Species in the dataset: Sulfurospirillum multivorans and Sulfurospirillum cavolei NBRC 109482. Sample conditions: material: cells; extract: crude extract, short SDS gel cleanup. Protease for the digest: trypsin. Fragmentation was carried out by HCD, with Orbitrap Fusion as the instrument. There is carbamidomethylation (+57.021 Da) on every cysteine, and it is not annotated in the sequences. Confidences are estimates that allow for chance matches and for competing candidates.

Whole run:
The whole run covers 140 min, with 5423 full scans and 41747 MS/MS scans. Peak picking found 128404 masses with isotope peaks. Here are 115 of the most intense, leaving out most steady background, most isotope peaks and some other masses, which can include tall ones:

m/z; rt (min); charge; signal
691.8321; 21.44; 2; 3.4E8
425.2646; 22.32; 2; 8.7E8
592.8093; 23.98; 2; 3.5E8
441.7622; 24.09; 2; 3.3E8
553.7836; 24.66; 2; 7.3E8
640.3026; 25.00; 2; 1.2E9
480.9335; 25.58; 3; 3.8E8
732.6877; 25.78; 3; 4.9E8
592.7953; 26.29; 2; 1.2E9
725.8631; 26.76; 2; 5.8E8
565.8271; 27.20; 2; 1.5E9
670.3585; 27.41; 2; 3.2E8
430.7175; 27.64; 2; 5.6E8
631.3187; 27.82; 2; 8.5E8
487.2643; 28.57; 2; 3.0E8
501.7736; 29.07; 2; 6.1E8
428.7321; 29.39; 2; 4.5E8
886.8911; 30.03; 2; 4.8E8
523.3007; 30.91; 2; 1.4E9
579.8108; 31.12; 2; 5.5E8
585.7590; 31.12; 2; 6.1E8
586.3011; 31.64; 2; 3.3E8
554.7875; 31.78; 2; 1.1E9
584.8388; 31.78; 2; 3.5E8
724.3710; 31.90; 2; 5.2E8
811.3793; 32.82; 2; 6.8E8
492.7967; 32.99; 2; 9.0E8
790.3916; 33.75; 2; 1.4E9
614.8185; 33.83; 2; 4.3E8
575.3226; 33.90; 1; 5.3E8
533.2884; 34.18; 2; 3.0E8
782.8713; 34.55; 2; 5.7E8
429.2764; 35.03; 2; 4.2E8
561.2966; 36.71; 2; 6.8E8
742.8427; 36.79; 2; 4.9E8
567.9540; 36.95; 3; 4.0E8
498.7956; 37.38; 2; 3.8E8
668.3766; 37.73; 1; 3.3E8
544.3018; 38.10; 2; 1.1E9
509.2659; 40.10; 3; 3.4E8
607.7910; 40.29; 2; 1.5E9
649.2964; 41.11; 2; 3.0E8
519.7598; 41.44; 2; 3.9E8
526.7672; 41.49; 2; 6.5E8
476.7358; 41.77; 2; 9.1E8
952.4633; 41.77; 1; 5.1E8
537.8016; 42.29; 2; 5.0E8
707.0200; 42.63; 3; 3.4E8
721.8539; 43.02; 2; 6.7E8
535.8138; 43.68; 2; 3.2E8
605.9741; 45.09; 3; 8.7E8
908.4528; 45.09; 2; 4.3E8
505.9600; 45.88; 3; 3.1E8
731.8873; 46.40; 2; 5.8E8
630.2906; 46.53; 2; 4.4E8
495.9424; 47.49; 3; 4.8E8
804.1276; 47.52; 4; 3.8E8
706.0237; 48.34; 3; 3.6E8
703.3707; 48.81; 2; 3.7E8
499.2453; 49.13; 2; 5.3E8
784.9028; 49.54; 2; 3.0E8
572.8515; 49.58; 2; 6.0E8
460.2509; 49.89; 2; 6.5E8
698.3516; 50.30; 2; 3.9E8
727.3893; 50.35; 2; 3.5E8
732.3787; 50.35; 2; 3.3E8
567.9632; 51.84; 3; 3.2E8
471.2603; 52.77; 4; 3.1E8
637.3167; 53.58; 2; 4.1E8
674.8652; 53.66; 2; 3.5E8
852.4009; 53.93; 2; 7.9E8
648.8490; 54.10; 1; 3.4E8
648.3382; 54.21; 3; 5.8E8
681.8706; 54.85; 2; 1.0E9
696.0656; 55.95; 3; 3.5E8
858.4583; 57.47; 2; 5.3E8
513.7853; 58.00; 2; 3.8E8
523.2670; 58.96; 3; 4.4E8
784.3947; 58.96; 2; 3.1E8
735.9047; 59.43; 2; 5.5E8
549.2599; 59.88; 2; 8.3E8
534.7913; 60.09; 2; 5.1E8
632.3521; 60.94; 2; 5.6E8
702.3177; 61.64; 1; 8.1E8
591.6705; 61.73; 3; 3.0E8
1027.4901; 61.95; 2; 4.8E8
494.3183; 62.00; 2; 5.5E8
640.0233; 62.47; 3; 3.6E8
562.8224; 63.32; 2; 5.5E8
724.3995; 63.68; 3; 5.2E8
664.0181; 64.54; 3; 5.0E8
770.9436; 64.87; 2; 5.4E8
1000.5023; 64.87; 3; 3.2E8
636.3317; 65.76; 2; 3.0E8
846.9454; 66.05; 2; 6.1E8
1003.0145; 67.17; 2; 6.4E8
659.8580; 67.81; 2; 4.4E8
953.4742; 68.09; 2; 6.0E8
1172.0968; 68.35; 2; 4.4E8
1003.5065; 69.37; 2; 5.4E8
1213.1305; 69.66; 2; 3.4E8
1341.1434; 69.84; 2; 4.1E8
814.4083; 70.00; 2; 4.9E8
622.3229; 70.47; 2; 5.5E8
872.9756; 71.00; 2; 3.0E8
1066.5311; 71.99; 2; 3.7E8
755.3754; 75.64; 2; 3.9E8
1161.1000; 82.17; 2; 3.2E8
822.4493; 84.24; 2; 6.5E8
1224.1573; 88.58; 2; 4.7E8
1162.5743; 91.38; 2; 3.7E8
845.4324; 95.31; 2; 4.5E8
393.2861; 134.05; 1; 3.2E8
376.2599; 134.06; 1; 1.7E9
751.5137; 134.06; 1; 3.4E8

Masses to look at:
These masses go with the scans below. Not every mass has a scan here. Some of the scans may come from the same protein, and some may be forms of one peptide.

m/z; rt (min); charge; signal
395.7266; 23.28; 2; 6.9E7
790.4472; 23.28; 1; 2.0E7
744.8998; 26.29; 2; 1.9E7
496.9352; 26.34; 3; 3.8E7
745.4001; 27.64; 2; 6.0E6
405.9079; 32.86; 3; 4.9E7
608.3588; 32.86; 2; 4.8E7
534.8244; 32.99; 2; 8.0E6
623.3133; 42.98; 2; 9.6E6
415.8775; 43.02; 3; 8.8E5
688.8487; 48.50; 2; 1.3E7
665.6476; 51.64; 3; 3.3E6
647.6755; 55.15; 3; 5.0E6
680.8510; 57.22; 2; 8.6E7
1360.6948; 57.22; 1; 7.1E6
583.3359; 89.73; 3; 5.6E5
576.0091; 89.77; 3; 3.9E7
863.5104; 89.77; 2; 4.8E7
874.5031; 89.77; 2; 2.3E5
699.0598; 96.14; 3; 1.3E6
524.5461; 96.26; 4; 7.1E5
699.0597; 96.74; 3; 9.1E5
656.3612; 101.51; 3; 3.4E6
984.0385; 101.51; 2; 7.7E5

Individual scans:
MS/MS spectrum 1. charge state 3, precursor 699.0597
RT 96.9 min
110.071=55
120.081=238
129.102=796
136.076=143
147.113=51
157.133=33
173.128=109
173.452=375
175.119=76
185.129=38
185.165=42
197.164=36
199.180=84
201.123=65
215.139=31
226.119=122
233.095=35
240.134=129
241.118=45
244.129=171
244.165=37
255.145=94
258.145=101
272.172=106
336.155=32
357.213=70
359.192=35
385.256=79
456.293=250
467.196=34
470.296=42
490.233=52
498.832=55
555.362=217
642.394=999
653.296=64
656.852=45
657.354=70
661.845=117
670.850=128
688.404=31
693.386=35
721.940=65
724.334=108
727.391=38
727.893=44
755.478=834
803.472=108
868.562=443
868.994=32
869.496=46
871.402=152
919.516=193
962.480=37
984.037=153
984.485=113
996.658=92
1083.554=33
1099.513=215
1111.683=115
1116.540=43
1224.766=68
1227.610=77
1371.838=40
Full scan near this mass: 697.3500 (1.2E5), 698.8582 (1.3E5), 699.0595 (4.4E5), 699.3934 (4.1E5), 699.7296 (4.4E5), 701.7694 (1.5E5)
Matches:
#1 KETMYAFLDKLISVALPR	firm, 99%
Peak labels: 120.081 imm(F), 136.076 imm(Y), 157.133 int. AL-CO, 173.128 int. IS-CO, 175.119 y1+, 185.129 int. AL, 201.123 int. IS, 233.095 int. TM, 240.134 b2-H2O+, 241.118 b2-NH3+, 244.129 int. DK, 255.145 y2-NH3+, 258.145 b2+, 272.172 y2+, 357.213 int. LDK, 359.192 b3+, 385.256 y3+, 456.293 y4+, 467.196 int. TMYA, 470.296 int. LDKL, 490.233 b4+, 498.832 y9++, 555.362 y5+, 642.394 y6+, 653.296 b5+, 661.845 b11-H2O++, 670.850 b11++, 693.386 precursor-NH3+++, 721.940 y13++, 724.334 b6+, 727.391 b12++, 727.893 b12++ 13C, 755.478 y7+, 803.472 y14++, 868.562 y8+, 868.994 y15++, 869.496 y15++ 13C, 871.402 b7+, 919.516 y16++, 984.037 y17++, 984.485 b8+, 996.658 y9+, 1099.513 b9+, 1111.683 y10+, 1224.766 y11+, 1227.610 b10+, 1371.838 y12+

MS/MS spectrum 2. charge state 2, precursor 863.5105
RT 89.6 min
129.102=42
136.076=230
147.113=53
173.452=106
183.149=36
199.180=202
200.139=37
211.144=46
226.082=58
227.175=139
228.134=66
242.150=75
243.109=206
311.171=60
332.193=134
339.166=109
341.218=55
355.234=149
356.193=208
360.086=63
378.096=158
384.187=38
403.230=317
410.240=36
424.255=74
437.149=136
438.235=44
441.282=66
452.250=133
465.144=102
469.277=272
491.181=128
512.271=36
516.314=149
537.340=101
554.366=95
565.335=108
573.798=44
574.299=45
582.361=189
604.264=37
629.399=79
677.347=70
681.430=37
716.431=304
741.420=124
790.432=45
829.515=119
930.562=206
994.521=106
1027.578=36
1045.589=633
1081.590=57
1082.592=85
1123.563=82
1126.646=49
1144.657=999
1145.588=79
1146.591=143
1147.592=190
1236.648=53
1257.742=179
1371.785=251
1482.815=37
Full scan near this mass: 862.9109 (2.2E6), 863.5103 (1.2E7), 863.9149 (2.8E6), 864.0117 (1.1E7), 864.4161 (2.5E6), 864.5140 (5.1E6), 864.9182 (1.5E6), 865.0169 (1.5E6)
Matches:
#1 LLQNIVDTISLIAGQK	firm, 99%
Peak labels: 129.102 y1-H2O+, 147.113 y1+, 199.180 a2+, 200.139 int. NI-CO, 227.175 b2+, 228.134 int. NI, 242.150 int. LQ, 243.109 int. QN, 332.193 y3+, 355.234 b3+, 356.193 int. LQN, 403.230 y4+, 441.282 a4+, 452.250 b4-NH3+, 469.277 b4+, 516.314 y5+, 554.366 a5+, 565.335 b5-NH3+, 582.361 b5+, 629.399 y6+, 681.430 b6+, 716.431 y7+, 741.420 y14-H2O++, 829.515 y8+, 930.562 y9+, 1027.578 y10-H2O+, 1045.589 y10+, 1126.646 y11-H2O+, 1144.657 y11+, 1257.742 y12+, 1371.785 y13+, 1482.815 y14-NH3+

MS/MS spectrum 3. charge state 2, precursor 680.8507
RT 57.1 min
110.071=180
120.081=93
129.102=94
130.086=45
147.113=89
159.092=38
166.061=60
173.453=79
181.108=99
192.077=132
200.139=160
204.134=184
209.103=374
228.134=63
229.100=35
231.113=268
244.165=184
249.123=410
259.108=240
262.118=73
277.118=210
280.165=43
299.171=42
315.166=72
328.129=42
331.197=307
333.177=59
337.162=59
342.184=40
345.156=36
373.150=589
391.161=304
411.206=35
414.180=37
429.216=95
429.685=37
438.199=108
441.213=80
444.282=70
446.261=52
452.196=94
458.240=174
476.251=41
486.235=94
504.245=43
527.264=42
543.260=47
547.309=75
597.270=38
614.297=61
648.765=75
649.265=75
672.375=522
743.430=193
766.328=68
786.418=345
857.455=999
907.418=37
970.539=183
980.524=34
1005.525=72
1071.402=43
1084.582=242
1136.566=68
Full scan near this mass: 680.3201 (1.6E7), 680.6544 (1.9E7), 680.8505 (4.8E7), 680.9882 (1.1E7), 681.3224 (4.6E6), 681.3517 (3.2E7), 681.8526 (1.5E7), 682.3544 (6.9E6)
Matches:
#1 EFNIANPMLSPK	firm, 99%
Peak labels: 120.081 imm(F), 129.102 y1-H2O+, 130.086 y1-NH3+, 147.113 y1+, 200.139 int. NI-CO, 228.134 int. NI, 229.100 int. PM, 244.165 y2+, 249.123 a2+, 259.108 b2-H2O+, 262.118 int. FN, 277.118 b2+, 299.171 int. NIA, 331.197 y3+, 342.184 int. PML, 373.150 b3-H2O+, 391.161 b3+, 414.180 int. ANPM, 429.216 int. PMLS, 444.282 y4+, 476.251 a4+, 486.235 b4-H2O+, 504.245 b4+, 672.375 y6+, 786.418 y7+, 857.455 y8+, 970.539 y9+, 1084.582 y10+
Likely interfering peptide: AHQENWHMFDPVTLEGK (3+), giving 204.134 y2+, 209.103 b2+, 333.177 y3+, 337.162 b3+, 446.261 y4+, 547.309 y5+, 743.430 y7+, 766.328 b6+, 1005.525 y9+, 1136.566 y10+

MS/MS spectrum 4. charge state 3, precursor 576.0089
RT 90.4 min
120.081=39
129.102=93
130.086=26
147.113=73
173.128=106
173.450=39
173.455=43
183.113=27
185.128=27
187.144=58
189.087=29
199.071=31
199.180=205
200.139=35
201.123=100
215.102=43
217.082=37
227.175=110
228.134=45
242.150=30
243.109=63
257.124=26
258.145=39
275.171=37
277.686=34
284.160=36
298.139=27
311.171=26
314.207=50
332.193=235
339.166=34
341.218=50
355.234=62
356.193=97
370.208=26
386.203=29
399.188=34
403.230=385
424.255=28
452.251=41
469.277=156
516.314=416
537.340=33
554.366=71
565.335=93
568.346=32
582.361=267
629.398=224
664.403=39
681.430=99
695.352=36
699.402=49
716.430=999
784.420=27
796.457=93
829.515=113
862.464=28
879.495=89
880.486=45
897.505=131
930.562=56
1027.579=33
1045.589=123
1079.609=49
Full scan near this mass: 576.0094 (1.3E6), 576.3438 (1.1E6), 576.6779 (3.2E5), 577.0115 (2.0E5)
Same neutral mass as scan 2, in a different charge state. Shared peaks include that scan's y3+, y4+, y5+, y6+, y7+, y8+, y9+ and y10+.
Matches:
#1 LLQNIVDTISLIAGQK	firm, 99%
Peak labels: 129.102 y1-H2O+, 130.086 y1-NH3+, 147.113 y1+, 173.128 int. IS-CO, 183.113 int. IS-H2O, 185.128 int. IA, 189.087 int. DT-CO, 199.071 int. DT-H2O, 199.180 a2+, 200.139 int. NI-CO, 201.123 int. IS, 215.102 int. VD, 217.082 int. DT, 227.175 b2+, 228.134 int. NI, 242.150 int. LQ, 243.109 int. QN, 257.124 int. AGQ, 258.145 y2-NH3+, 275.171 y2+, 314.207 int. ISL, 332.193 y3+, 355.234 b3+, 356.193 int. LQN, 370.208 int. IAGQ, 386.203 y4-NH3+, 403.230 y4+, 452.251 b4-NH3+, 469.277 b4+, 516.314 y5+, 554.366 a5+, 565.335 b5-NH3+, 582.361 b5+, 629.398 y6+, 664.403 b6-NH3+, 681.430 b6+, 699.402 y7-NH3+, 716.430 y7+, 796.457 b7+, 829.515 y8+, 879.495 b8-H2O+, 880.486 b8-NH3+, 897.505 b8+, 930.562 y9+, 1027.579 y10-H2O+, 1045.589 y10+, 1079.609 b10-H2O+

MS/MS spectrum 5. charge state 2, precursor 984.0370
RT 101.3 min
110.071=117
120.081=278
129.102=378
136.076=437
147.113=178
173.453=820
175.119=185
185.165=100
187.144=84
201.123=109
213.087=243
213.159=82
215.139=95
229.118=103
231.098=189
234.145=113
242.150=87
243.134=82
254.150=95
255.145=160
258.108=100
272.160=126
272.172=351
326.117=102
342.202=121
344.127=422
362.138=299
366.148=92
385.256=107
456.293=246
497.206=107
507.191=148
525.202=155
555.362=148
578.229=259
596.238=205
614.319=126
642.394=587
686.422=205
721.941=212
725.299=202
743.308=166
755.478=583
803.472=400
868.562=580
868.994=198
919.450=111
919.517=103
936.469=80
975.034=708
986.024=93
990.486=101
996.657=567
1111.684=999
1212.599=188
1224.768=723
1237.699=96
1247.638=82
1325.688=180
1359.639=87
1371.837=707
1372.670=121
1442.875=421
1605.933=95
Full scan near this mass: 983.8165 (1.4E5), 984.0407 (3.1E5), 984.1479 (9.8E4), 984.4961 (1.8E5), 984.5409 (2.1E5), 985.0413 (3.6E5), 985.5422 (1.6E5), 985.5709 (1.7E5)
Against scan 1, the neutral mass is about 128.10 Da lighter. Recurring here: scan 1's y9+, y10+, y11+, y12+, y13++, y14++, y15++ and y16++. Shifted by that mass: scan 1's b3+ to 231.098 (b2+ here), b4+ to 362.138 (b3+ here), b5+ to 525.202 (b4+ here), b6+ to 596.238 (b5+ here), b7+ to 743.308 (b6+ here).
Matches:
#1 ETMYAFLDKLISVALPR	firm, 99%
Peak labels: 120.081 imm(F), 136.076 imm(Y), 175.119 y1+, 201.123 int. IS, 213.087 b2-H2O+, 229.118 int. LD, 231.098 b2+, 255.145 y2-NH3+, 272.172 y2+, 344.127 b3-H2O+, 362.138 b3+, 366.148 int. MYA, 385.256 y3+, 456.293 y4+, 497.206 a4+, 507.191 b4-H2O+, 525.202 b4+, 555.362 y5+, 578.229 b5-H2O+, 596.238 b5+, 642.394 y6+, 686.422 y12++, 721.941 y13++, 725.299 b6-H2O+, 743.308 b6+, 755.478 y7+, 803.472 y14++, 868.562 y8+, 868.994 y15++, 919.517 y16++, 975.034 precursor-H2O++, 996.657 y9+, 1111.684 y10+, 1212.599 b10+, 1224.768 y11+, 1325.688 b11+, 1371.837 y12+, 1442.875 y13+, 1605.933 y14+

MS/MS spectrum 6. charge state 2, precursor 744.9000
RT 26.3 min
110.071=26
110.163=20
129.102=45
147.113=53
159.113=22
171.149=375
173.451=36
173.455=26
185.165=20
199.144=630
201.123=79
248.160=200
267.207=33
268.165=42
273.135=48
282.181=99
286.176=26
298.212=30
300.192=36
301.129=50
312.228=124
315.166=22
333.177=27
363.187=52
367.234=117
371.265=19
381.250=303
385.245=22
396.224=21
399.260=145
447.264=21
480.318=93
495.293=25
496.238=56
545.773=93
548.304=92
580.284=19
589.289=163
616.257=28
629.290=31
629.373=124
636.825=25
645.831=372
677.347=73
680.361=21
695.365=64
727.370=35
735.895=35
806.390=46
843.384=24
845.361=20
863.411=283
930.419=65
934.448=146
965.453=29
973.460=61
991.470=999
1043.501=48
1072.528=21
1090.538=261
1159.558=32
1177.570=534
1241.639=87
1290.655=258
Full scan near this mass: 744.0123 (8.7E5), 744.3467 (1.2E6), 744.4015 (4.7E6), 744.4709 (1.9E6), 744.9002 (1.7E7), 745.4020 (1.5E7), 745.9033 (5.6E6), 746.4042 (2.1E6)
Matches:
#1 VVISVGAGEEGKDTK	firm, 99%
Peak labels: 129.102 y1-H2O+, 147.113 y1+, 171.149 a2+, 199.144 b2+, 201.123 int. IS, 248.160 y2+, 282.181 int. VIS-H2O, 300.192 int. VIS, 312.228 b3+, 315.166 int. EGK, 363.187 y3+, 371.265 a4+, 381.250 b4-H2O+, 399.260 b4+, 480.318 b5-H2O+, 496.238 y10++, 545.773 y11++, 548.304 y5+, 580.284 y12-H2O++, 589.289 y12++, 636.825 y13-H2O++, 645.831 y13++, 677.347 y6+, 695.365 y14++, 735.895 precursor-H2O++, 806.390 y7+, 863.411 y8+, 934.448 y9+, 973.460 y10-H2O+, 991.470 y10+, 1072.528 y11-H2O+, 1090.538 y11+, 1159.558 y12-H2O+, 1177.570 y12+, 1241.639 b13+, 1290.655 y13+

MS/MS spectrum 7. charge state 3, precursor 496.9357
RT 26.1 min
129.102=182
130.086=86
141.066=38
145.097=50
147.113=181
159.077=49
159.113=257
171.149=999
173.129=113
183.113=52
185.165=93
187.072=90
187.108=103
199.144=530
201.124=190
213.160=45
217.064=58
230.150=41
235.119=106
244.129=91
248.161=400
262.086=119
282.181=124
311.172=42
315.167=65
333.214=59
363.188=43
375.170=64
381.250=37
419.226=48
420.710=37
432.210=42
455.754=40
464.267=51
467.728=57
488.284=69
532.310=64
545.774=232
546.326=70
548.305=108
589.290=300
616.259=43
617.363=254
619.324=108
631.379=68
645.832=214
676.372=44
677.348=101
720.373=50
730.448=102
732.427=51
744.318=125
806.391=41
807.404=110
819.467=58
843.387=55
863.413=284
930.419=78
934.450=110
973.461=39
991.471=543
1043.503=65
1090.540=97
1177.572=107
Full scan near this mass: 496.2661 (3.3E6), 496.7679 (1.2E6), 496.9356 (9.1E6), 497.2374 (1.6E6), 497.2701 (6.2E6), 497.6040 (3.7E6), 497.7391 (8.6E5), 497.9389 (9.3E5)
The same neutral mass as scan 6, at another charge and at about the same time. The peaks in common include scan 6's y8+, y9+, y10+, y11+, y11++, y12+, y12++ and y13++.
Matches:
#1 VVISVGAGEEGKDTK	firm, 99%
Peak labels: 129.102 y1-H2O+, 130.086 y1-NH3+, 147.113 y1+, 159.077 int. GE-CO, 159.113 int. SV-CO, 171.149 a2+, 173.129 int. IS-CO, 183.113 int. IS-H2O, 185.165 int. VI-CO, 187.072 int. GE, 187.108 int. SV, 199.144 b2+, 201.124 int. IS, 213.160 int. VI, 230.150 y2-H2O+, 244.129 int. KD, 248.161 y2+, 315.167 int. EGK, 363.188 y3+, 381.250 b4-H2O+, 432.210 y8++, 467.728 y9++, 545.774 y11++, 548.305 y5+, 589.290 y12++, 645.832 y13++, 677.348 y6+, 806.391 y7+, 863.413 y8+, 934.450 y9+, 973.461 y10-H2O+, 991.471 y10+, 1090.540 y11+, 1177.572 y12+
Likely interfering peptide: M[Oxidation]NIANVSVK (2+), giving 262.086 b2+, 333.214 y3+, 375.170 b3+, 546.326 y5+, 617.363 y6+, 730.448 y7+

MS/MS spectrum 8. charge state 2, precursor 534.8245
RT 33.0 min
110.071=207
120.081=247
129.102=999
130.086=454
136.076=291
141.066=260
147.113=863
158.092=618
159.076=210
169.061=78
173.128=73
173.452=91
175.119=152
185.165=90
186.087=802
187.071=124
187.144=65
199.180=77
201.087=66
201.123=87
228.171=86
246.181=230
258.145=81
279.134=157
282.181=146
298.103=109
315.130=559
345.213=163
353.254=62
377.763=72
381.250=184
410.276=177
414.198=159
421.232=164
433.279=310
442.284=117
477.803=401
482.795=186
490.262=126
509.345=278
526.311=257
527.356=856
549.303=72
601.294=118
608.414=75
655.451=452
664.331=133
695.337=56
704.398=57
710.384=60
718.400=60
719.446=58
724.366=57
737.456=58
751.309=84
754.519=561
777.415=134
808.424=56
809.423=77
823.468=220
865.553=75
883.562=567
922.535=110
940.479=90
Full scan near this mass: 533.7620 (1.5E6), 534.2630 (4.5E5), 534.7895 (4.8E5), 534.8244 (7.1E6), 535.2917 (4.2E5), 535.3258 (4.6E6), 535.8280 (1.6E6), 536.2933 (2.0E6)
Matches:
#1 NAEVKPALVK	firm, 99%
Peak labels: 129.102 y1-H2O+, 130.086 y1-NH3+, 147.113 y1+, 158.092 a2+, 169.061 b2-NH3+, 186.087 b2+, 201.087 int. AE, 228.171 y2-H2O+, 246.181 y2+, 282.181 int. PAL, 298.103 b3-NH3+, 315.130 b3+, 377.763 y7++, 381.250 int. PALV, 410.276 int. KPAL, 414.198 b4+, 433.279 y8-H2O++, 442.284 y8++, 477.803 y9++, 526.311 precursor-NH3++, 527.356 y5+, 655.451 y6+, 710.384 b7+, 754.519 y7+, 823.468 b8+, 865.553 y8-H2O+, 883.562 y8+, 922.535 b9+

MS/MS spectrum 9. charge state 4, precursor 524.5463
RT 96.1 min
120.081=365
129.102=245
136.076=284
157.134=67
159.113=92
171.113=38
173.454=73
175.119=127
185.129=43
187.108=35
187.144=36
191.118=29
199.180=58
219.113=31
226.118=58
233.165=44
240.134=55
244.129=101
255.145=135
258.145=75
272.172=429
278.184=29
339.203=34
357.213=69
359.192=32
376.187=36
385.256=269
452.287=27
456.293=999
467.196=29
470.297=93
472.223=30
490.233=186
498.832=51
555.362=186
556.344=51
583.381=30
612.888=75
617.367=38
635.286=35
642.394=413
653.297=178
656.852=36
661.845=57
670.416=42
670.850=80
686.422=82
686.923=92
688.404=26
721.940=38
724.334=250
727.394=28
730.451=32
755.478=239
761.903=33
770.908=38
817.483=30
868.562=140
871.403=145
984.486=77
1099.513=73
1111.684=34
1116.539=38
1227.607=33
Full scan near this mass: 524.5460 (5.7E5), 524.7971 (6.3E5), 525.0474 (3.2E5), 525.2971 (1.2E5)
Same neutral mass as scan 1, in a different charge state. Recurring here: that scan's y4+, y5+, y6+, y7+, y8+, y9++, y10+ and y13++.
Matches:
#1 KETMYAFLDKLISVALPR	firm, 99%
Peak labels: 120.081 imm(F), 136.076 imm(Y), 157.134 int. AL-CO, 159.113 int. SV-CO, 171.113 int. VA, 175.119 y1+, 185.129 int. AL, 187.108 int. SV, 191.118 int. AF-CO, 219.113 int. AF, 240.134 b2-H2O+, 244.129 int. DK, 255.145 y2-NH3+, 258.145 b2+, 272.172 y2+, 278.184 y5++, 357.213 int. LDK, 359.192 b3+, 376.187 int. FLD, 385.256 y3+, 456.293 y4+, 467.196 int. TMYA, 470.297 int. LDKL, 472.223 b4-H2O+, 490.233 b4+, 498.832 y9++, 555.362 y5+, 556.344 y10++, 612.888 y11++, 635.286 b5-H2O+, 642.394 y6+, 653.297 b5+, 661.845 b11-H2O++, 670.850 b11++, 686.422 y12++, 686.923 y12++ 13C, 721.940 y13++, 724.334 b6+, 727.394 b12++, 755.478 y7+, 761.903 b13-H2O++, 770.908 b13++, 868.562 y8+, 871.403 b7+, 984.486 b8+, 1099.513 b9+, 1111.684 y10+, 1227.607 b10+

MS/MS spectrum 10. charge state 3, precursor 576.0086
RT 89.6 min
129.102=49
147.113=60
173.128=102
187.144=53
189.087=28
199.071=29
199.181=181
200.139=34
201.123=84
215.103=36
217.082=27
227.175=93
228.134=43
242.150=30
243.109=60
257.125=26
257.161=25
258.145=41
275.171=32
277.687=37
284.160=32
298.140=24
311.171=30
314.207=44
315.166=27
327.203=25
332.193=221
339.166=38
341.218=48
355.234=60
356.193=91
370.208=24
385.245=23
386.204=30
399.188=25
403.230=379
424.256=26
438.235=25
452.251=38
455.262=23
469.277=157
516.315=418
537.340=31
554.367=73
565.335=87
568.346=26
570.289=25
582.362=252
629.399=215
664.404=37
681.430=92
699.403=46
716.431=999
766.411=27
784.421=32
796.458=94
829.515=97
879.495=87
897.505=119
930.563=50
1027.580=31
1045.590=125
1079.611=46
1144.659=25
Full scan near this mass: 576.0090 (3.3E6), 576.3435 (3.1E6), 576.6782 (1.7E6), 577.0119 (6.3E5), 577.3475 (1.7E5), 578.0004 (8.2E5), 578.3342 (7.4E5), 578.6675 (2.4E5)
Same precursor as scan 4. The peaks in common include that scan's y3+, y4+, y5+, y6+, y7+, y8+, y9+ and y10+.
Matches:
#1 LLQNIVDTISLIAGQK	firm, 99%
Peak labels: 129.102 y1-H2O+, 147.113 y1+, 173.128 int. IS-CO, 189.087 int. DT-CO, 199.071 int. DT-H2O, 199.181 a2+, 200.139 int. NI-CO, 201.123 int. IS, 215.103 int. VD, 217.082 int. DT, 227.175 b2+, 228.134 int. NI, 242.150 int. LQ, 243.109 int. QN, 257.125 int. AGQ, 257.161 y2-H2O+, 258.145 y2-NH3+, 275.171 y2+, 314.207 int. ISL, 315.166 y3-NH3+, 327.203 int. NIV, 332.193 y3+, 355.234 b3+, 356.193 int. LQN, 370.208 int. IAGQ, 385.245 int. SLIA, 386.204 y4-NH3+, 403.230 y4+, 452.251 b4-NH3+, 455.262 int. QNIV, 469.277 b4+, 516.315 y5+, 554.367 a5+, 565.335 b5-NH3+, 582.362 b5+, 629.399 y6+, 664.404 b6-NH3+, 681.430 b6+, 699.403 y7-NH3+, 716.431 y7+, 796.458 b7+, 829.515 y8+, 879.495 b8-H2O+, 897.505 b8+, 930.563 y9+, 1027.580 y10-H2O+, 1045.590 y10+, 1079.611 b10-H2O+, 1144.659 y11+

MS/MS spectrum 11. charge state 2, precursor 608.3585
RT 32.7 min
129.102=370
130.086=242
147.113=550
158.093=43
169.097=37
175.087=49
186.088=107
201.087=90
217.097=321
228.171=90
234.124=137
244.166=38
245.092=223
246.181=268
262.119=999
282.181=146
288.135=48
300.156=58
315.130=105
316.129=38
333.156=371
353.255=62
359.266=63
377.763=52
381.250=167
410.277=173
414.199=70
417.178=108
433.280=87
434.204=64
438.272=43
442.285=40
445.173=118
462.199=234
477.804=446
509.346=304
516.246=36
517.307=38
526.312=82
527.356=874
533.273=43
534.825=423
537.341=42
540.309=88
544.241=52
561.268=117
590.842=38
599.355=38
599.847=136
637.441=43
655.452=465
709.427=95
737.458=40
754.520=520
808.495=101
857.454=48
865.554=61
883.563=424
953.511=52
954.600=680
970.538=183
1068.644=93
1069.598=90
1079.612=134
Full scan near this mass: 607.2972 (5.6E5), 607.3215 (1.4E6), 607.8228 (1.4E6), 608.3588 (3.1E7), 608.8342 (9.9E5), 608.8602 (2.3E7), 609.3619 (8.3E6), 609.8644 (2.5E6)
Against scan 8, this peptide measures about 147.07 Da heavier. Shared peaks include that scan's y2+, y5+, y6+, y7+, y7++, y8+, y8++ and y9++. Moved by the same mass: scan 8's b2+ to 333.156 (b3+ here), b3+ to 462.199 (b4+ here), b4+ to 561.268 (b5+ here), b7+ to 857.454 (b8+ here), b8+ to 970.538 (b9+ here).
Matches:
#1 FNAEVKPALVK	firm, 99%
Peak labels: 129.102 y1-H2O+, 130.086 y1-NH3+, 147.113 y1+, 158.093 int. NA-CO, 169.097 int. PA, 186.088 int. NA, 201.087 int. AE, 228.171 y2-H2O+, 234.124 a2+, 245.092 b2-NH3+, 246.181 y2+, 262.119 b2+, 282.181 int. PAL, 300.156 int. AEV, 315.130 int. NAE, 316.129 b3-NH3+, 333.156 b3+, 359.266 y3+, 377.763 y7++, 381.250 int. PALV, 410.277 int. KPAL, 414.199 int. NAEV, 433.280 y8-H2O++, 434.204 a4+, 442.285 y8++, 445.173 b4-NH3+, 462.199 b4+, 477.804 y9++, 526.312 y10-NH3++, 527.356 y5+, 533.273 a5+, 534.825 y10++, 544.241 b5-NH3+, 561.268 b5+, 599.355 precursor-H2O++, 599.847 precursor-NH3++, 655.452 y6+, 754.520 y7+, 857.454 b8+, 865.554 y8-H2O+, 883.563 y8+, 953.511 b9-NH3+, 954.600 y9+, 970.538 b9+, 1068.644 y10+, 1069.598 b10+

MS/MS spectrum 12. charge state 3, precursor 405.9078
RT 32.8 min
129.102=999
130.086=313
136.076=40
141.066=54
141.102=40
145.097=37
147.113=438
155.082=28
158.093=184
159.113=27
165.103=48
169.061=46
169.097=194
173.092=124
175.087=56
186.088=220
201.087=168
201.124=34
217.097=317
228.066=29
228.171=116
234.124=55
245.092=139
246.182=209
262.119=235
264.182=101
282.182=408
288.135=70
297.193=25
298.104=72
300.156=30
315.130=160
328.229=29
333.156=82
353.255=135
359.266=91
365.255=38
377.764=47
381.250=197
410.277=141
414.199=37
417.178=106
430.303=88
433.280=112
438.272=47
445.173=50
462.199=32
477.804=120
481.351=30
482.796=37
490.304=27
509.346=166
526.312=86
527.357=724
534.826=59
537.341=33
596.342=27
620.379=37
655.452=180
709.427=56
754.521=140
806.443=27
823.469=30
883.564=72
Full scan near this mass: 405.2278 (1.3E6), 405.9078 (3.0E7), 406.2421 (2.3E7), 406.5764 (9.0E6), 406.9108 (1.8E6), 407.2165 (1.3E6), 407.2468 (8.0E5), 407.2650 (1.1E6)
Same neutral mass as scan 11, at another charge and at about the same time. The peaks in common include that scan's y3+, y5+, y6+, y7+, y7++, y8+, y9++ and y10++.
Matches:
#1 FNAEVKPALVK	firm, 99%
Peak labels: 129.102 y1-H2O+, 130.086 y1-NH3+, 141.102 int. PA-CO, 147.113 y1+, 158.093 int. NA-CO, 169.097 int. PA, 173.092 int. AE-CO, 186.088 int. NA, 201.087 int. AE, 228.171 y2-H2O+, 234.124 a2+, 245.092 b2-NH3+, 246.182 y2+, 262.119 b2+, 264.182 y5++, 282.182 int. PAL, 297.193 int. KPA, 300.156 int. AEV, 315.130 int. NAE, 328.229 y6++, 333.156 b3+, 359.266 y3+, 377.764 y7++, 381.250 int. PALV, 410.277 int. KPAL, 414.199 int. NAEV, 430.303 y4+, 433.280 y8-H2O++, 445.173 b4-NH3+, 462.199 b4+, 477.804 y9++, 526.312 y10-NH3++, 527.357 y5+, 534.826 y10++, 655.452 y6+, 754.521 y7+, 883.564 y8+

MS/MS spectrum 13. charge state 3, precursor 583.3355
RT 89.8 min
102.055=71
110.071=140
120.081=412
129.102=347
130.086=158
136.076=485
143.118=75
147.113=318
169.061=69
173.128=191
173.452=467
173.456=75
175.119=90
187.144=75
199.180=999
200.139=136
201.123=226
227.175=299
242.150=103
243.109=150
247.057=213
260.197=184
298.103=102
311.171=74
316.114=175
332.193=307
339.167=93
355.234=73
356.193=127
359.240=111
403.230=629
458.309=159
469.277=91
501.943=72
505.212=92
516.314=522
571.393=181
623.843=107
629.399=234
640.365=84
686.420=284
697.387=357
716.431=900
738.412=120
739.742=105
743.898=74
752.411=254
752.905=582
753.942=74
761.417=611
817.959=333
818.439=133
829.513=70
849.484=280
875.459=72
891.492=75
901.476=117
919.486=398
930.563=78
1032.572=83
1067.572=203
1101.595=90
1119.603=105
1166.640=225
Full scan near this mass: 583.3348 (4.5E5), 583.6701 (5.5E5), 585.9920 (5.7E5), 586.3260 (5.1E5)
Relative to scan 2, the neutral mass is about 21.98 Da heavier. The peaks in common include scan 2's y1+, y3+, y4+, y5+, y6+, y7+, y8+ and y9+. Shifted by that mass: scan 2's y10+ to 1067.572, y11+ to 1166.640.
Matches:
#1 LLQNIVDTISLIAGQK + a sodium ion in place of a proton (+21.982 Da) (site open)	good, 90%
Peak labels: 129.102 y1-H2O+, 130.086 y1-NH3+, 147.113 y1+, 173.128 int. IS-CO, 199.180 a2+, 201.123 int. IS, 227.175 b2+, 242.150 int. LQ, 243.109 int. QN, 332.193 y3+, 355.234 b3+, 356.193 int. LQN, 403.230 y4+, 469.277 b4+, 516.314 y5+, 629.399 y6+, 640.365 y12++, 697.387 y13++, 716.431 y7+, 752.411 y14-H2O++, 752.905 y14-NH3++, 761.417 y14++, 817.959 y15++, 818.439 b7+, 829.513 y8+, 891.492 a8+, 901.476 b8-H2O+, 919.486 b8+, 930.563 y9+, 1032.572 b9+, 1067.572 y10+, 1101.595 b10-H2O+, 1119.603 b10+, 1166.640 y11+

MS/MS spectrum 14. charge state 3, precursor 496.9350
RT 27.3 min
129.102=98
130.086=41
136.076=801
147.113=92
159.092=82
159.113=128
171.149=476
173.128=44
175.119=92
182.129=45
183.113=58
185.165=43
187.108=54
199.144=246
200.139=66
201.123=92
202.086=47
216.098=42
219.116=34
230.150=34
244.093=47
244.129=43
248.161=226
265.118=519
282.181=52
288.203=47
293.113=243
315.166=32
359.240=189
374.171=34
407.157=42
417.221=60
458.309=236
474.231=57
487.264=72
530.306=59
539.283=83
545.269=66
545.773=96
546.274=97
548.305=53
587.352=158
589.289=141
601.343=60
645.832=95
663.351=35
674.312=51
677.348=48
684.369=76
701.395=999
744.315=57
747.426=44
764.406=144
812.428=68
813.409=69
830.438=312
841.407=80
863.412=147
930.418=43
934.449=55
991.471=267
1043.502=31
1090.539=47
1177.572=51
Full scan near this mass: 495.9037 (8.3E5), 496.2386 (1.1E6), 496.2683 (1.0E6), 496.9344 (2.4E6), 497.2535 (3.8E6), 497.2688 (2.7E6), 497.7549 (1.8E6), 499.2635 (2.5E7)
The same precursor as scan 7. Shared peaks include scan 7's y8+, y9+, y10+, y11+, y11++, y12+, y12++ and y13++.
Matches:
#1 VVISVGAGEEGKDTK	firm, 99%
Peak labels: 129.102 y1-H2O+, 130.086 y1-NH3+, 147.113 y1+, 171.149 a2+, 199.144 b2+, 230.150 y2-H2O+, 244.129 int. SVG, 248.161 y2+, 315.166 int. EGK, 545.773 y11++, 546.274 y11++ 13C, 548.305 y5+, 589.289 y12++, 645.832 y13++, 677.348 y6+, 863.412 y8+, 934.449 y9+, 991.471 y10+, 1090.539 y11+, 1177.572 y12+

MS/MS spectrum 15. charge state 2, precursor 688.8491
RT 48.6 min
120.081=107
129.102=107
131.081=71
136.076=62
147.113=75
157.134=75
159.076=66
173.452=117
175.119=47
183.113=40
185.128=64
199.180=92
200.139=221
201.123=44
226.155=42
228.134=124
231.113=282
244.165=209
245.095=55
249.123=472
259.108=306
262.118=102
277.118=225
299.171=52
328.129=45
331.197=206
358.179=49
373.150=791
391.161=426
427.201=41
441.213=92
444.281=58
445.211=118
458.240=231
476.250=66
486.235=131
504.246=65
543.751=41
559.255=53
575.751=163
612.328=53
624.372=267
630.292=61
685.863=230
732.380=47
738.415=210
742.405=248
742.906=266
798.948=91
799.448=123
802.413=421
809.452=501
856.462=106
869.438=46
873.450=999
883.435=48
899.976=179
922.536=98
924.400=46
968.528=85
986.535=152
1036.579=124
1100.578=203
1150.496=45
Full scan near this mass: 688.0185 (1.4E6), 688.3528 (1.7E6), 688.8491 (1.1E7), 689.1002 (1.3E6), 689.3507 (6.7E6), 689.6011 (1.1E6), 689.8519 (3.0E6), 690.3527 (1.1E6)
Relative to scan 3, the neutral mass is about 16.00 Da heavier. Shared peaks include that scan's b2+, b3+, b4+, y1+, y2+, y3+ and y4+. Shifted by that mass: that scan's y7+ to 802.413, y8+ to 873.450, y9+ to 986.535, y10+ to 1100.578.
Matches:
#1 EFNIANPM[Oxidation]LSPK	firm, 99%
Peak labels: 120.081 imm(F), 129.102 y1-H2O+, 147.113 y1+, 157.134 int. IA-CO, 183.113 int. LS-H2O, 185.128 int. IA, 200.139 int. NI-CO, 201.123 int. LS, 226.155 y2-H2O+, 228.134 int. NI, 244.165 y2+, 245.095 int. PM[Oxidation], 249.123 a2+, 259.108 b2-H2O+, 262.118 int. FN, 277.118 b2+, 299.171 int. NIA, 331.197 y3+, 358.179 int. PM[Oxidation]L, 373.150 b3-H2O+, 391.161 b3+, 444.281 y4+, 445.211 int. PM[Oxidation]LS, 476.250 a4+, 486.235 b4-H2O+, 504.246 b4+, 624.372 y6-CH4SO+, 738.415 y7-CH4SO+, 802.413 y7+, 809.452 y8-CH4SO+, 873.450 y8+, 922.536 y9-CH4SO+, 968.528 y9-H2O+, 986.535 y9+, 1036.579 y10-CH4SO+, 1100.578 y10+

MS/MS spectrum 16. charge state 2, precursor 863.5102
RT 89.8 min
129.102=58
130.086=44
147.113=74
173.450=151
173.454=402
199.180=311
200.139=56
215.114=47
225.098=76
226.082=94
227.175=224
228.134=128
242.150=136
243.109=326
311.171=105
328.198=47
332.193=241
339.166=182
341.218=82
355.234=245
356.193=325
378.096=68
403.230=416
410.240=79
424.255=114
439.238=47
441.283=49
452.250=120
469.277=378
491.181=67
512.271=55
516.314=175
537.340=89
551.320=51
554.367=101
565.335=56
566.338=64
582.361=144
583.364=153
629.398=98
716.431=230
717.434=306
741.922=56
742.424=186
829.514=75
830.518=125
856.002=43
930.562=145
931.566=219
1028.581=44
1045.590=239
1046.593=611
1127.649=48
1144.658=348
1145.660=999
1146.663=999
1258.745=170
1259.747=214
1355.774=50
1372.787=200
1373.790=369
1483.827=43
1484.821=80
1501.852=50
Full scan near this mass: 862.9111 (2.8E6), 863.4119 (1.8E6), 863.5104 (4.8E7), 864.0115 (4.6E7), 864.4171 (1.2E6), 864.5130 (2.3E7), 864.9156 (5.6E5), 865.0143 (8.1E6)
The same precursor as scan 2 and at about the same time. Recurring here: scan 2's y4+, y5+, y6+, y7+, y8+, y9+, y10+ and y11+.
Matches:
#1 LLQNIVDTISLIAGQK	firm, 99%
Peak labels: 129.102 y1-H2O+, 130.086 y1-NH3+, 147.113 y1+, 199.180 a2+, 227.175 b2+, 242.150 int. IAG, 332.193 y3+, 355.234 b3+, 356.193 int. LQN, 403.230 y4+, 441.283 a4+, 452.250 b4-NH3+, 469.277 b4+, 516.314 y5+, 554.367 a5+, 565.335 b5-NH3+, 582.361 b5+, 629.398 y6+, 716.431 y7+, 829.514 y8+, 930.562 y9+, 1045.590 y10+, 1144.658 y11+

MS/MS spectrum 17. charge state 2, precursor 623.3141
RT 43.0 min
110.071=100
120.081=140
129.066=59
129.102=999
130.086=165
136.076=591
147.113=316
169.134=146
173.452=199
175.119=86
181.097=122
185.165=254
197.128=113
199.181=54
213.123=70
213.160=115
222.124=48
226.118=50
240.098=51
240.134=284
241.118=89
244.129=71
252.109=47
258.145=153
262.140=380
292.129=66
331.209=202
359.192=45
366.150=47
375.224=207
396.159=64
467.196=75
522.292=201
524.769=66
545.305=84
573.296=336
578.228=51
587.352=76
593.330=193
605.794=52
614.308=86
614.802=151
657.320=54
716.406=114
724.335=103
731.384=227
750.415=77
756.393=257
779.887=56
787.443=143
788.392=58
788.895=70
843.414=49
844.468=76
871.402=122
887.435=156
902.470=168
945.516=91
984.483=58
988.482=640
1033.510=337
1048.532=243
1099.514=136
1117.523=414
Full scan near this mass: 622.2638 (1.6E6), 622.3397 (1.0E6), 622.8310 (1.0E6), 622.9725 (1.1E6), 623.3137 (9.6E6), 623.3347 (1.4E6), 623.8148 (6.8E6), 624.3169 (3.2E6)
Relative to scan 9, the neutral mass is about 849.54 Da lighter. Recurring here: that scan's b2+, b3+, b6+, b7+, b8+ and b9+. Moved by the same mass: scan 9's y10+ to 262.140 (y2+ here).
Matches:
#1 KETMYAFLDK	firm, 99%
Peak labels: 120.081 imm(F), 129.102 y1-H2O+, 130.086 y1-NH3+, 136.076 imm(Y), 147.113 y1+, 240.134 b2-H2O+, 241.118 b2-NH3+, 244.129 y2-H2O+, 258.145 b2+, 262.140 y2+, 359.192 b3+, 366.150 int. MYA, 375.224 y3+, 396.159 int. TMY, 467.196 int. TMYA, 522.292 y4+, 593.330 y5+, 614.308 precursor-H2O++, 614.802 precursor-NH3++, 724.335 b6+, 756.393 y6+, 871.402 b7+, 887.435 y7+, 984.483 b8+, 988.482 y8+, 1099.514 b9+, 1117.523 y9+
Likely interfering peptide: YQGGHNAGHTIWVDGVR (3+), giving 175.119 y1+, 292.129 b2+, 331.209 y3+, 545.305 y5+, 731.384 y6+, 844.468 y7+, 945.516 y8+

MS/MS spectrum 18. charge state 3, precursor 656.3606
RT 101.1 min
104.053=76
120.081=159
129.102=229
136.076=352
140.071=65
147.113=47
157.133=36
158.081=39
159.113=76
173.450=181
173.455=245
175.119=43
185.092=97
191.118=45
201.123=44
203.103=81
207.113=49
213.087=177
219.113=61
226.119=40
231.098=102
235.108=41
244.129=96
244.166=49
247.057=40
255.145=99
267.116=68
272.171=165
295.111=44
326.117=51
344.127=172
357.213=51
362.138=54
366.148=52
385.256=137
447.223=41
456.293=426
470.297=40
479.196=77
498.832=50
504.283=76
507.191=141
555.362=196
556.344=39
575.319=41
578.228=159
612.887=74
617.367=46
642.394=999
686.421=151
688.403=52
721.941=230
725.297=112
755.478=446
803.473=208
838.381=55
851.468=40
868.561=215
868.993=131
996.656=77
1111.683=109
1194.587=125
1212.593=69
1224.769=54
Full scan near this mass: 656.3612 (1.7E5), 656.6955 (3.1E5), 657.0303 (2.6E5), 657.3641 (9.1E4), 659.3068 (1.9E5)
The same neutral mass as scan 5, at another charge and at about the same time. Recurring here: that scan's y8+, y9+, y10+, y11+, y12++, y13++, y14++ and y15++.
Matches:
#1 ETMYAFLDKLISVALPR	firm, 99%
Peak labels: 104.053 imm(M), 120.081 imm(F), 136.076 imm(Y), 175.119 y1+, 191.118 int. AF-CO, 201.123 int. IS, 203.103 a2+, 207.113 int. YA-CO, 213.087 b2-H2O+, 219.113 int. AF, 231.098 b2+, 235.108 int. YA, 244.129 int. DK, 255.145 y2-NH3+, 267.116 int. MY-CO, 272.171 y2+, 295.111 int. MY, 344.127 b3-H2O+, 357.213 int. LDK, 362.138 b3+, 366.148 int. MYA, 385.256 y3+, 447.223 int. AFLD, 456.293 y4+, 470.297 int. LDKL, 498.832 y9++, 504.283 int. FLDK, 507.191 b4-H2O+, 555.362 y5+, 556.344 y10++, 578.228 b5-H2O+, 612.887 y11++, 642.394 y6+, 686.421 y12++, 721.941 y13++, 725.297 b6-H2O+, 755.478 y7+, 803.473 y14++, 838.381 b7-H2O+, 868.561 y8+, 868.993 y15++, 996.656 y9+, 1111.683 y10+, 1194.587 b10-H2O+, 1212.593 b10+, 1224.769 y11+

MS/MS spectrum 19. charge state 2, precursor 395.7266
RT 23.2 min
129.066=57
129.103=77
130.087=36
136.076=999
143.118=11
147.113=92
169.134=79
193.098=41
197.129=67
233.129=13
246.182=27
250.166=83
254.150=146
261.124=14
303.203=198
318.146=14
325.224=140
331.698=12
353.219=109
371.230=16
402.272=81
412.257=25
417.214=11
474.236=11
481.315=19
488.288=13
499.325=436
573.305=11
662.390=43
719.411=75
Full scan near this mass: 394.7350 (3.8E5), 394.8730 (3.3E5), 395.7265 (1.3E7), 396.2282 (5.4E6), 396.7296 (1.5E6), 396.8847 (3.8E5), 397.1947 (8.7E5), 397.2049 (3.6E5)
Matches:
#1 AGYPVGVK	firm, 99%
Peak labels: 129.066 b2+, 129.103 y1-H2O+, 130.087 y1-NH3+, 136.076 imm(Y), 147.113 y1+, 169.134 int. PV-CO, 197.129 int. PV, 233.129 int. YP-CO, 246.182 y2+, 250.166 y5++, 254.150 int. PVG, 261.124 int. YP, 303.203 y3+, 318.146 int. GYP, 331.698 y6++, 353.219 int. PVGV, 402.272 y4+, 417.214 int. GYPV, 499.325 y5+, 662.390 y6+, 719.411 y7+

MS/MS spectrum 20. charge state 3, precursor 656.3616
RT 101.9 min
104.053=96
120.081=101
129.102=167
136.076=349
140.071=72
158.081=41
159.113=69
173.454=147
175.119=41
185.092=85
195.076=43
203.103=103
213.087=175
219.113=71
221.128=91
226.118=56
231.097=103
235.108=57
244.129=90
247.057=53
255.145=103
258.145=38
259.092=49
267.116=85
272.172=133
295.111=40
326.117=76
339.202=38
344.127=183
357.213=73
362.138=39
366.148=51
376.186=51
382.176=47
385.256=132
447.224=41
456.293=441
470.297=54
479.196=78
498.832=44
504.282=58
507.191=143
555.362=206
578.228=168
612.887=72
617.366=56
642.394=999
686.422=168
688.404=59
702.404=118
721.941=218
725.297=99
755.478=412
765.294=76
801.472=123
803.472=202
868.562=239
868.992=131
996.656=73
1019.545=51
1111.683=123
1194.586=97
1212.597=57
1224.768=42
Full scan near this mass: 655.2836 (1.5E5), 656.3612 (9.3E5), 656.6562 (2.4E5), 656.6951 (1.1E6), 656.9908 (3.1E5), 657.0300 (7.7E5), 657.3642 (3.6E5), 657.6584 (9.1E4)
Same precursor as scan 18. Shared peaks include scan 18's y9++, y10+, y11+, y11++, y12++, y13++, y14++ and y15++.
Matches:
#1 ETMYAFLDKLISVALPR	firm, 99%
Peak labels: 104.053 imm(M), 120.081 imm(F), 136.076 imm(Y), 175.119 y1+, 203.103 a2+, 213.087 b2-H2O+, 219.113 int. AF, 231.097 b2+, 235.108 int. YA, 244.129 int. DK, 255.145 y2-NH3+, 258.145 int. SVA, 267.116 int. MY-CO, 272.172 y2+, 295.111 int. MY, 344.127 b3-H2O+, 357.213 int. LDK, 362.138 b3+, 366.148 int. MYA, 376.186 int. FLD, 382.176 int. YAF, 385.256 y3+, 447.224 int. AFLD, 456.293 y4+, 470.297 int. LDKL, 498.832 y9++, 504.282 int. FLDK, 507.191 b4-H2O+, 555.362 y5+, 578.228 b5-H2O+, 612.887 y11++, 642.394 y6+, 686.422 y12++, 721.941 y13++, 725.297 b6-H2O+, 755.478 y7+, 803.472 y14++, 868.562 y8+, 868.992 y15++, 996.656 y9+, 1111.683 y10+, 1194.586 b10-H2O+, 1212.597 b10+, 1224.768 y11+
Likely interfering peptide: TFEEEEIASMVEEILAK (3+), giving 702.404 y6+, 765.294 b6+, 801.472 y7+, 1019.545 y9+

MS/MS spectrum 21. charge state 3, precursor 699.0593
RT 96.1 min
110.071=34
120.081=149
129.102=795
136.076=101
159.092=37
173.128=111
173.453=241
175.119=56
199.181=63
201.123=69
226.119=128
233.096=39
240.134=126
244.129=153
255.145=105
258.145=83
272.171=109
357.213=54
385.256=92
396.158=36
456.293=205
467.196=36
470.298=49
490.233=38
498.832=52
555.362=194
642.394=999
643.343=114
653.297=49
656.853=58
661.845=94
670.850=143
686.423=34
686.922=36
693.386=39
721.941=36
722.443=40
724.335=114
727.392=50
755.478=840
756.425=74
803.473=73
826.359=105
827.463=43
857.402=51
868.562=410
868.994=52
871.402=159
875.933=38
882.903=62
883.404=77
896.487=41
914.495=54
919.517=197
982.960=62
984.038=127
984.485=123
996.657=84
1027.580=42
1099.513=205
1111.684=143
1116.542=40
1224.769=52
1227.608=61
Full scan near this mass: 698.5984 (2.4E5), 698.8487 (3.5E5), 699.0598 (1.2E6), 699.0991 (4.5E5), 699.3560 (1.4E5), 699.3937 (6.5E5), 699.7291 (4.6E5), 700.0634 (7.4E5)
The same neutral mass as scan 9, in a different charge state and at about the same time. Shared peaks include scan 9's y5+, y6+, y7+, y8+, y9++, y10+, y12++ and y13++.
Matches:
#1 KETMYAFLDKLISVALPR	firm, 99%
Peak labels: 120.081 imm(F), 136.076 imm(Y), 173.128 int. IS-CO, 175.119 y1+, 201.123 int. IS, 233.096 int. TM, 240.134 b2-H2O+, 244.129 int. DK, 255.145 y2-NH3+, 258.145 b2+, 272.171 y2+, 357.213 int. LDK, 385.256 y3+, 396.158 int. TMY, 456.293 y4+, 467.196 int. TMYA, 470.298 int. LDKL, 490.233 b4+, 498.832 y9++, 555.362 y5+, 642.394 y6+, 653.297 b5+, 661.845 b11-H2O++, 670.850 b11++, 686.423 y12++, 686.922 y12++ 13C, 693.386 precursor-NH3+++, 721.941 y13++, 722.443 y13++ 13C, 724.335 b6+, 727.392 b12++, 755.478 y7+, 803.473 y14++, 868.562 y8+, 868.994 y15++, 871.402 b7+, 919.517 y16++, 984.038 y17++, 984.485 b8+, 996.657 y9+, 1099.513 b9+, 1111.684 y10+, 1224.769 y11+, 1227.608 b10+

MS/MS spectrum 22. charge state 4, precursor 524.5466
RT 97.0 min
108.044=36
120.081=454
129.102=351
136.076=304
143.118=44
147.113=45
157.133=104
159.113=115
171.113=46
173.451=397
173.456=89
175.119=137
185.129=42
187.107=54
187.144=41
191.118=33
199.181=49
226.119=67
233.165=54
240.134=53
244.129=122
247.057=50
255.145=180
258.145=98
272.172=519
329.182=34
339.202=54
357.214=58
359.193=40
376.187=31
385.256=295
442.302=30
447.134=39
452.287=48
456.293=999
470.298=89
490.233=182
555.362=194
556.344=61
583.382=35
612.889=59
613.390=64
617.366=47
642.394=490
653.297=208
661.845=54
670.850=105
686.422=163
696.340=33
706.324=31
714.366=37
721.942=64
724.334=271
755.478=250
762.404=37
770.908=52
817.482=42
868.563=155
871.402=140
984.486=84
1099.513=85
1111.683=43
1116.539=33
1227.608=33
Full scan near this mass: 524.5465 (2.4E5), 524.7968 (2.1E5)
The same neutral mass as scan 1, in a different charge state and at about the same time. Shared peaks include that scan's y3+, y4+, y5+, y6+, y7+, y8+, y10+ and y13++.
Matches:
#1 KETMYAFLDKLISVALPR	firm, 99%
Peak labels: 120.081 imm(F), 136.076 imm(Y), 143.118 int. VA-CO, 157.133 int. AL-CO, 159.113 int. SV-CO, 171.113 int. VA, 175.119 y1+, 185.129 int. AL, 187.107 int. SV, 240.134 b2-H2O+, 244.129 int. DK, 255.145 y2-NH3+, 258.145 b2+, 272.172 y2+, 357.214 int. LDK, 359.193 b3+, 376.187 int. FLD, 385.256 y3+, 442.302 int. KLIS, 456.293 y4+, 470.298 int. LDKL, 490.233 b4+, 555.362 y5+, 556.344 y10++, 612.889 y11++, 613.390 y11++ 13C, 642.394 y6+, 653.297 b5+, 661.845 b11-H2O++, 670.850 b11++, 686.422 y12++, 696.340 a6+, 706.324 b6-H2O+, 721.942 y13++, 724.334 b6+, 755.478 y7+, 770.908 b13++, 868.563 y8+, 871.402 b7+, 984.486 b8+, 1099.513 b9+, 1111.683 y10+, 1227.608 b10+

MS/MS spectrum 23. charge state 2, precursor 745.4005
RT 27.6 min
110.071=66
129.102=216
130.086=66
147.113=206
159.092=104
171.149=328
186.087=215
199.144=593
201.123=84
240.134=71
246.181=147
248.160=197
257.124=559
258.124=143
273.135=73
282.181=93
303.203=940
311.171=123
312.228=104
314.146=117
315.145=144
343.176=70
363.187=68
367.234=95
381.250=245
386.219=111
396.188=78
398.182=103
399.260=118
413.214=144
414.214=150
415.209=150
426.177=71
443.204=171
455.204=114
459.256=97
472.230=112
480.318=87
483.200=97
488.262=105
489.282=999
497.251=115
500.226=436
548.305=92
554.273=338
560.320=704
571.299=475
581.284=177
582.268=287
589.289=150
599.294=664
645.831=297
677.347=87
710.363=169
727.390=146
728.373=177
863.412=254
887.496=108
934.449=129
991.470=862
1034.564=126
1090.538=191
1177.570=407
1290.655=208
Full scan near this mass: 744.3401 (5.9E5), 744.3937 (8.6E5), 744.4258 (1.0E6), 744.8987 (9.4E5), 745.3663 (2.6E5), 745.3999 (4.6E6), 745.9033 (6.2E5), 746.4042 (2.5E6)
Matches:
#1 VVISVGAGEEGKDTK with an M+1 precursor	firm, 99%
Peak labels: 129.102 y1-H2O+, 130.086 y1-NH3+, 147.113 y1+, 171.149 a2+, 186.087 int. GAG, 199.144 b2+, 248.160 y2+, 312.228 b3+, 363.187 y3+, 381.250 b4-H2O+, 399.260 b4+, 480.318 b5-H2O+, 548.305 y5+, 589.289 y12++, 645.831 y13++, 677.347 y6+, 863.412 y8+, 934.449 y9+, 991.470 y10+, 1090.538 y11+, 1177.570 y12+, 1290.655 y13+

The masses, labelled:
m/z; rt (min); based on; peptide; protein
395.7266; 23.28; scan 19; AGYPVGVK; rplE
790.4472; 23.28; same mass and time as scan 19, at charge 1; AGYPVGVK; rplE
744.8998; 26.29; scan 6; VVISVGAGEEGKDTK; rplE
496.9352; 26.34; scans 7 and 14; VVISVGAGEEGKDTK; rplE
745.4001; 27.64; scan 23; VVISVGAGEEGKDTK with an M+1 precursor; rplE
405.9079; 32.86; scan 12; FNAEVKPALVK; rplE
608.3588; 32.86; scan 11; FNAEVKPALVK; rplE
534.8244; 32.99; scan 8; NAEVKPALVK; rplE
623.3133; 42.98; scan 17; KETMYAFLDK; rplE
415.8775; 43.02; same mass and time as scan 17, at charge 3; KETMYAFLDK; rplE
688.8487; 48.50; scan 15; EFNIANPM[Oxidation]LSPK; rplE
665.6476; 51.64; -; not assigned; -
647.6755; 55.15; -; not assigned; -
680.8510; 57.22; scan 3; EFNIANPMLSPK; rplE
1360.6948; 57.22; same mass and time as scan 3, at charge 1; EFNIANPMLSPK; rplE
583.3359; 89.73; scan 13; LLQNIVDTISLIAGQK with a sodium ion in place of a proton (+21.982 Da) (unlocalised); rplE
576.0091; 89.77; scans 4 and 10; LLQNIVDTISLIAGQK; rplE
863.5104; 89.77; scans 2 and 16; LLQNIVDTISLIAGQK; rplE
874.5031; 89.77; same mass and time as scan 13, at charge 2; LLQNIVDTISLIAGQK + a sodium ion in place of a proton (+21.982 Da) (site open); rplE
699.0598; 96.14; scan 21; KETMYAFLDKLISVALPR; rplE
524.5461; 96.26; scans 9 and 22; KETMYAFLDKLISVALPR; rplE
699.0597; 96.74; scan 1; KETMYAFLDKLISVALPR; rplE
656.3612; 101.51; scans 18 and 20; ETMYAFLDKLISVALPR; rplE
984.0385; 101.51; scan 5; ETMYAFLDKLISVALPR; rplE

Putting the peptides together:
- Scans 1, 2, 3, 4, 5, 6, 7, 8, 9, 10, 11, 12, 13, 14, 15, 16, 17, 18, 19, 20, 21, 22 and 23: 9 peptides of Large ribosomal subunit protein uL5 (rplE, A0AA86AQP0). These scans cover residues 8-30, 34-64, 81-88 and 93-110 of its 181 residues.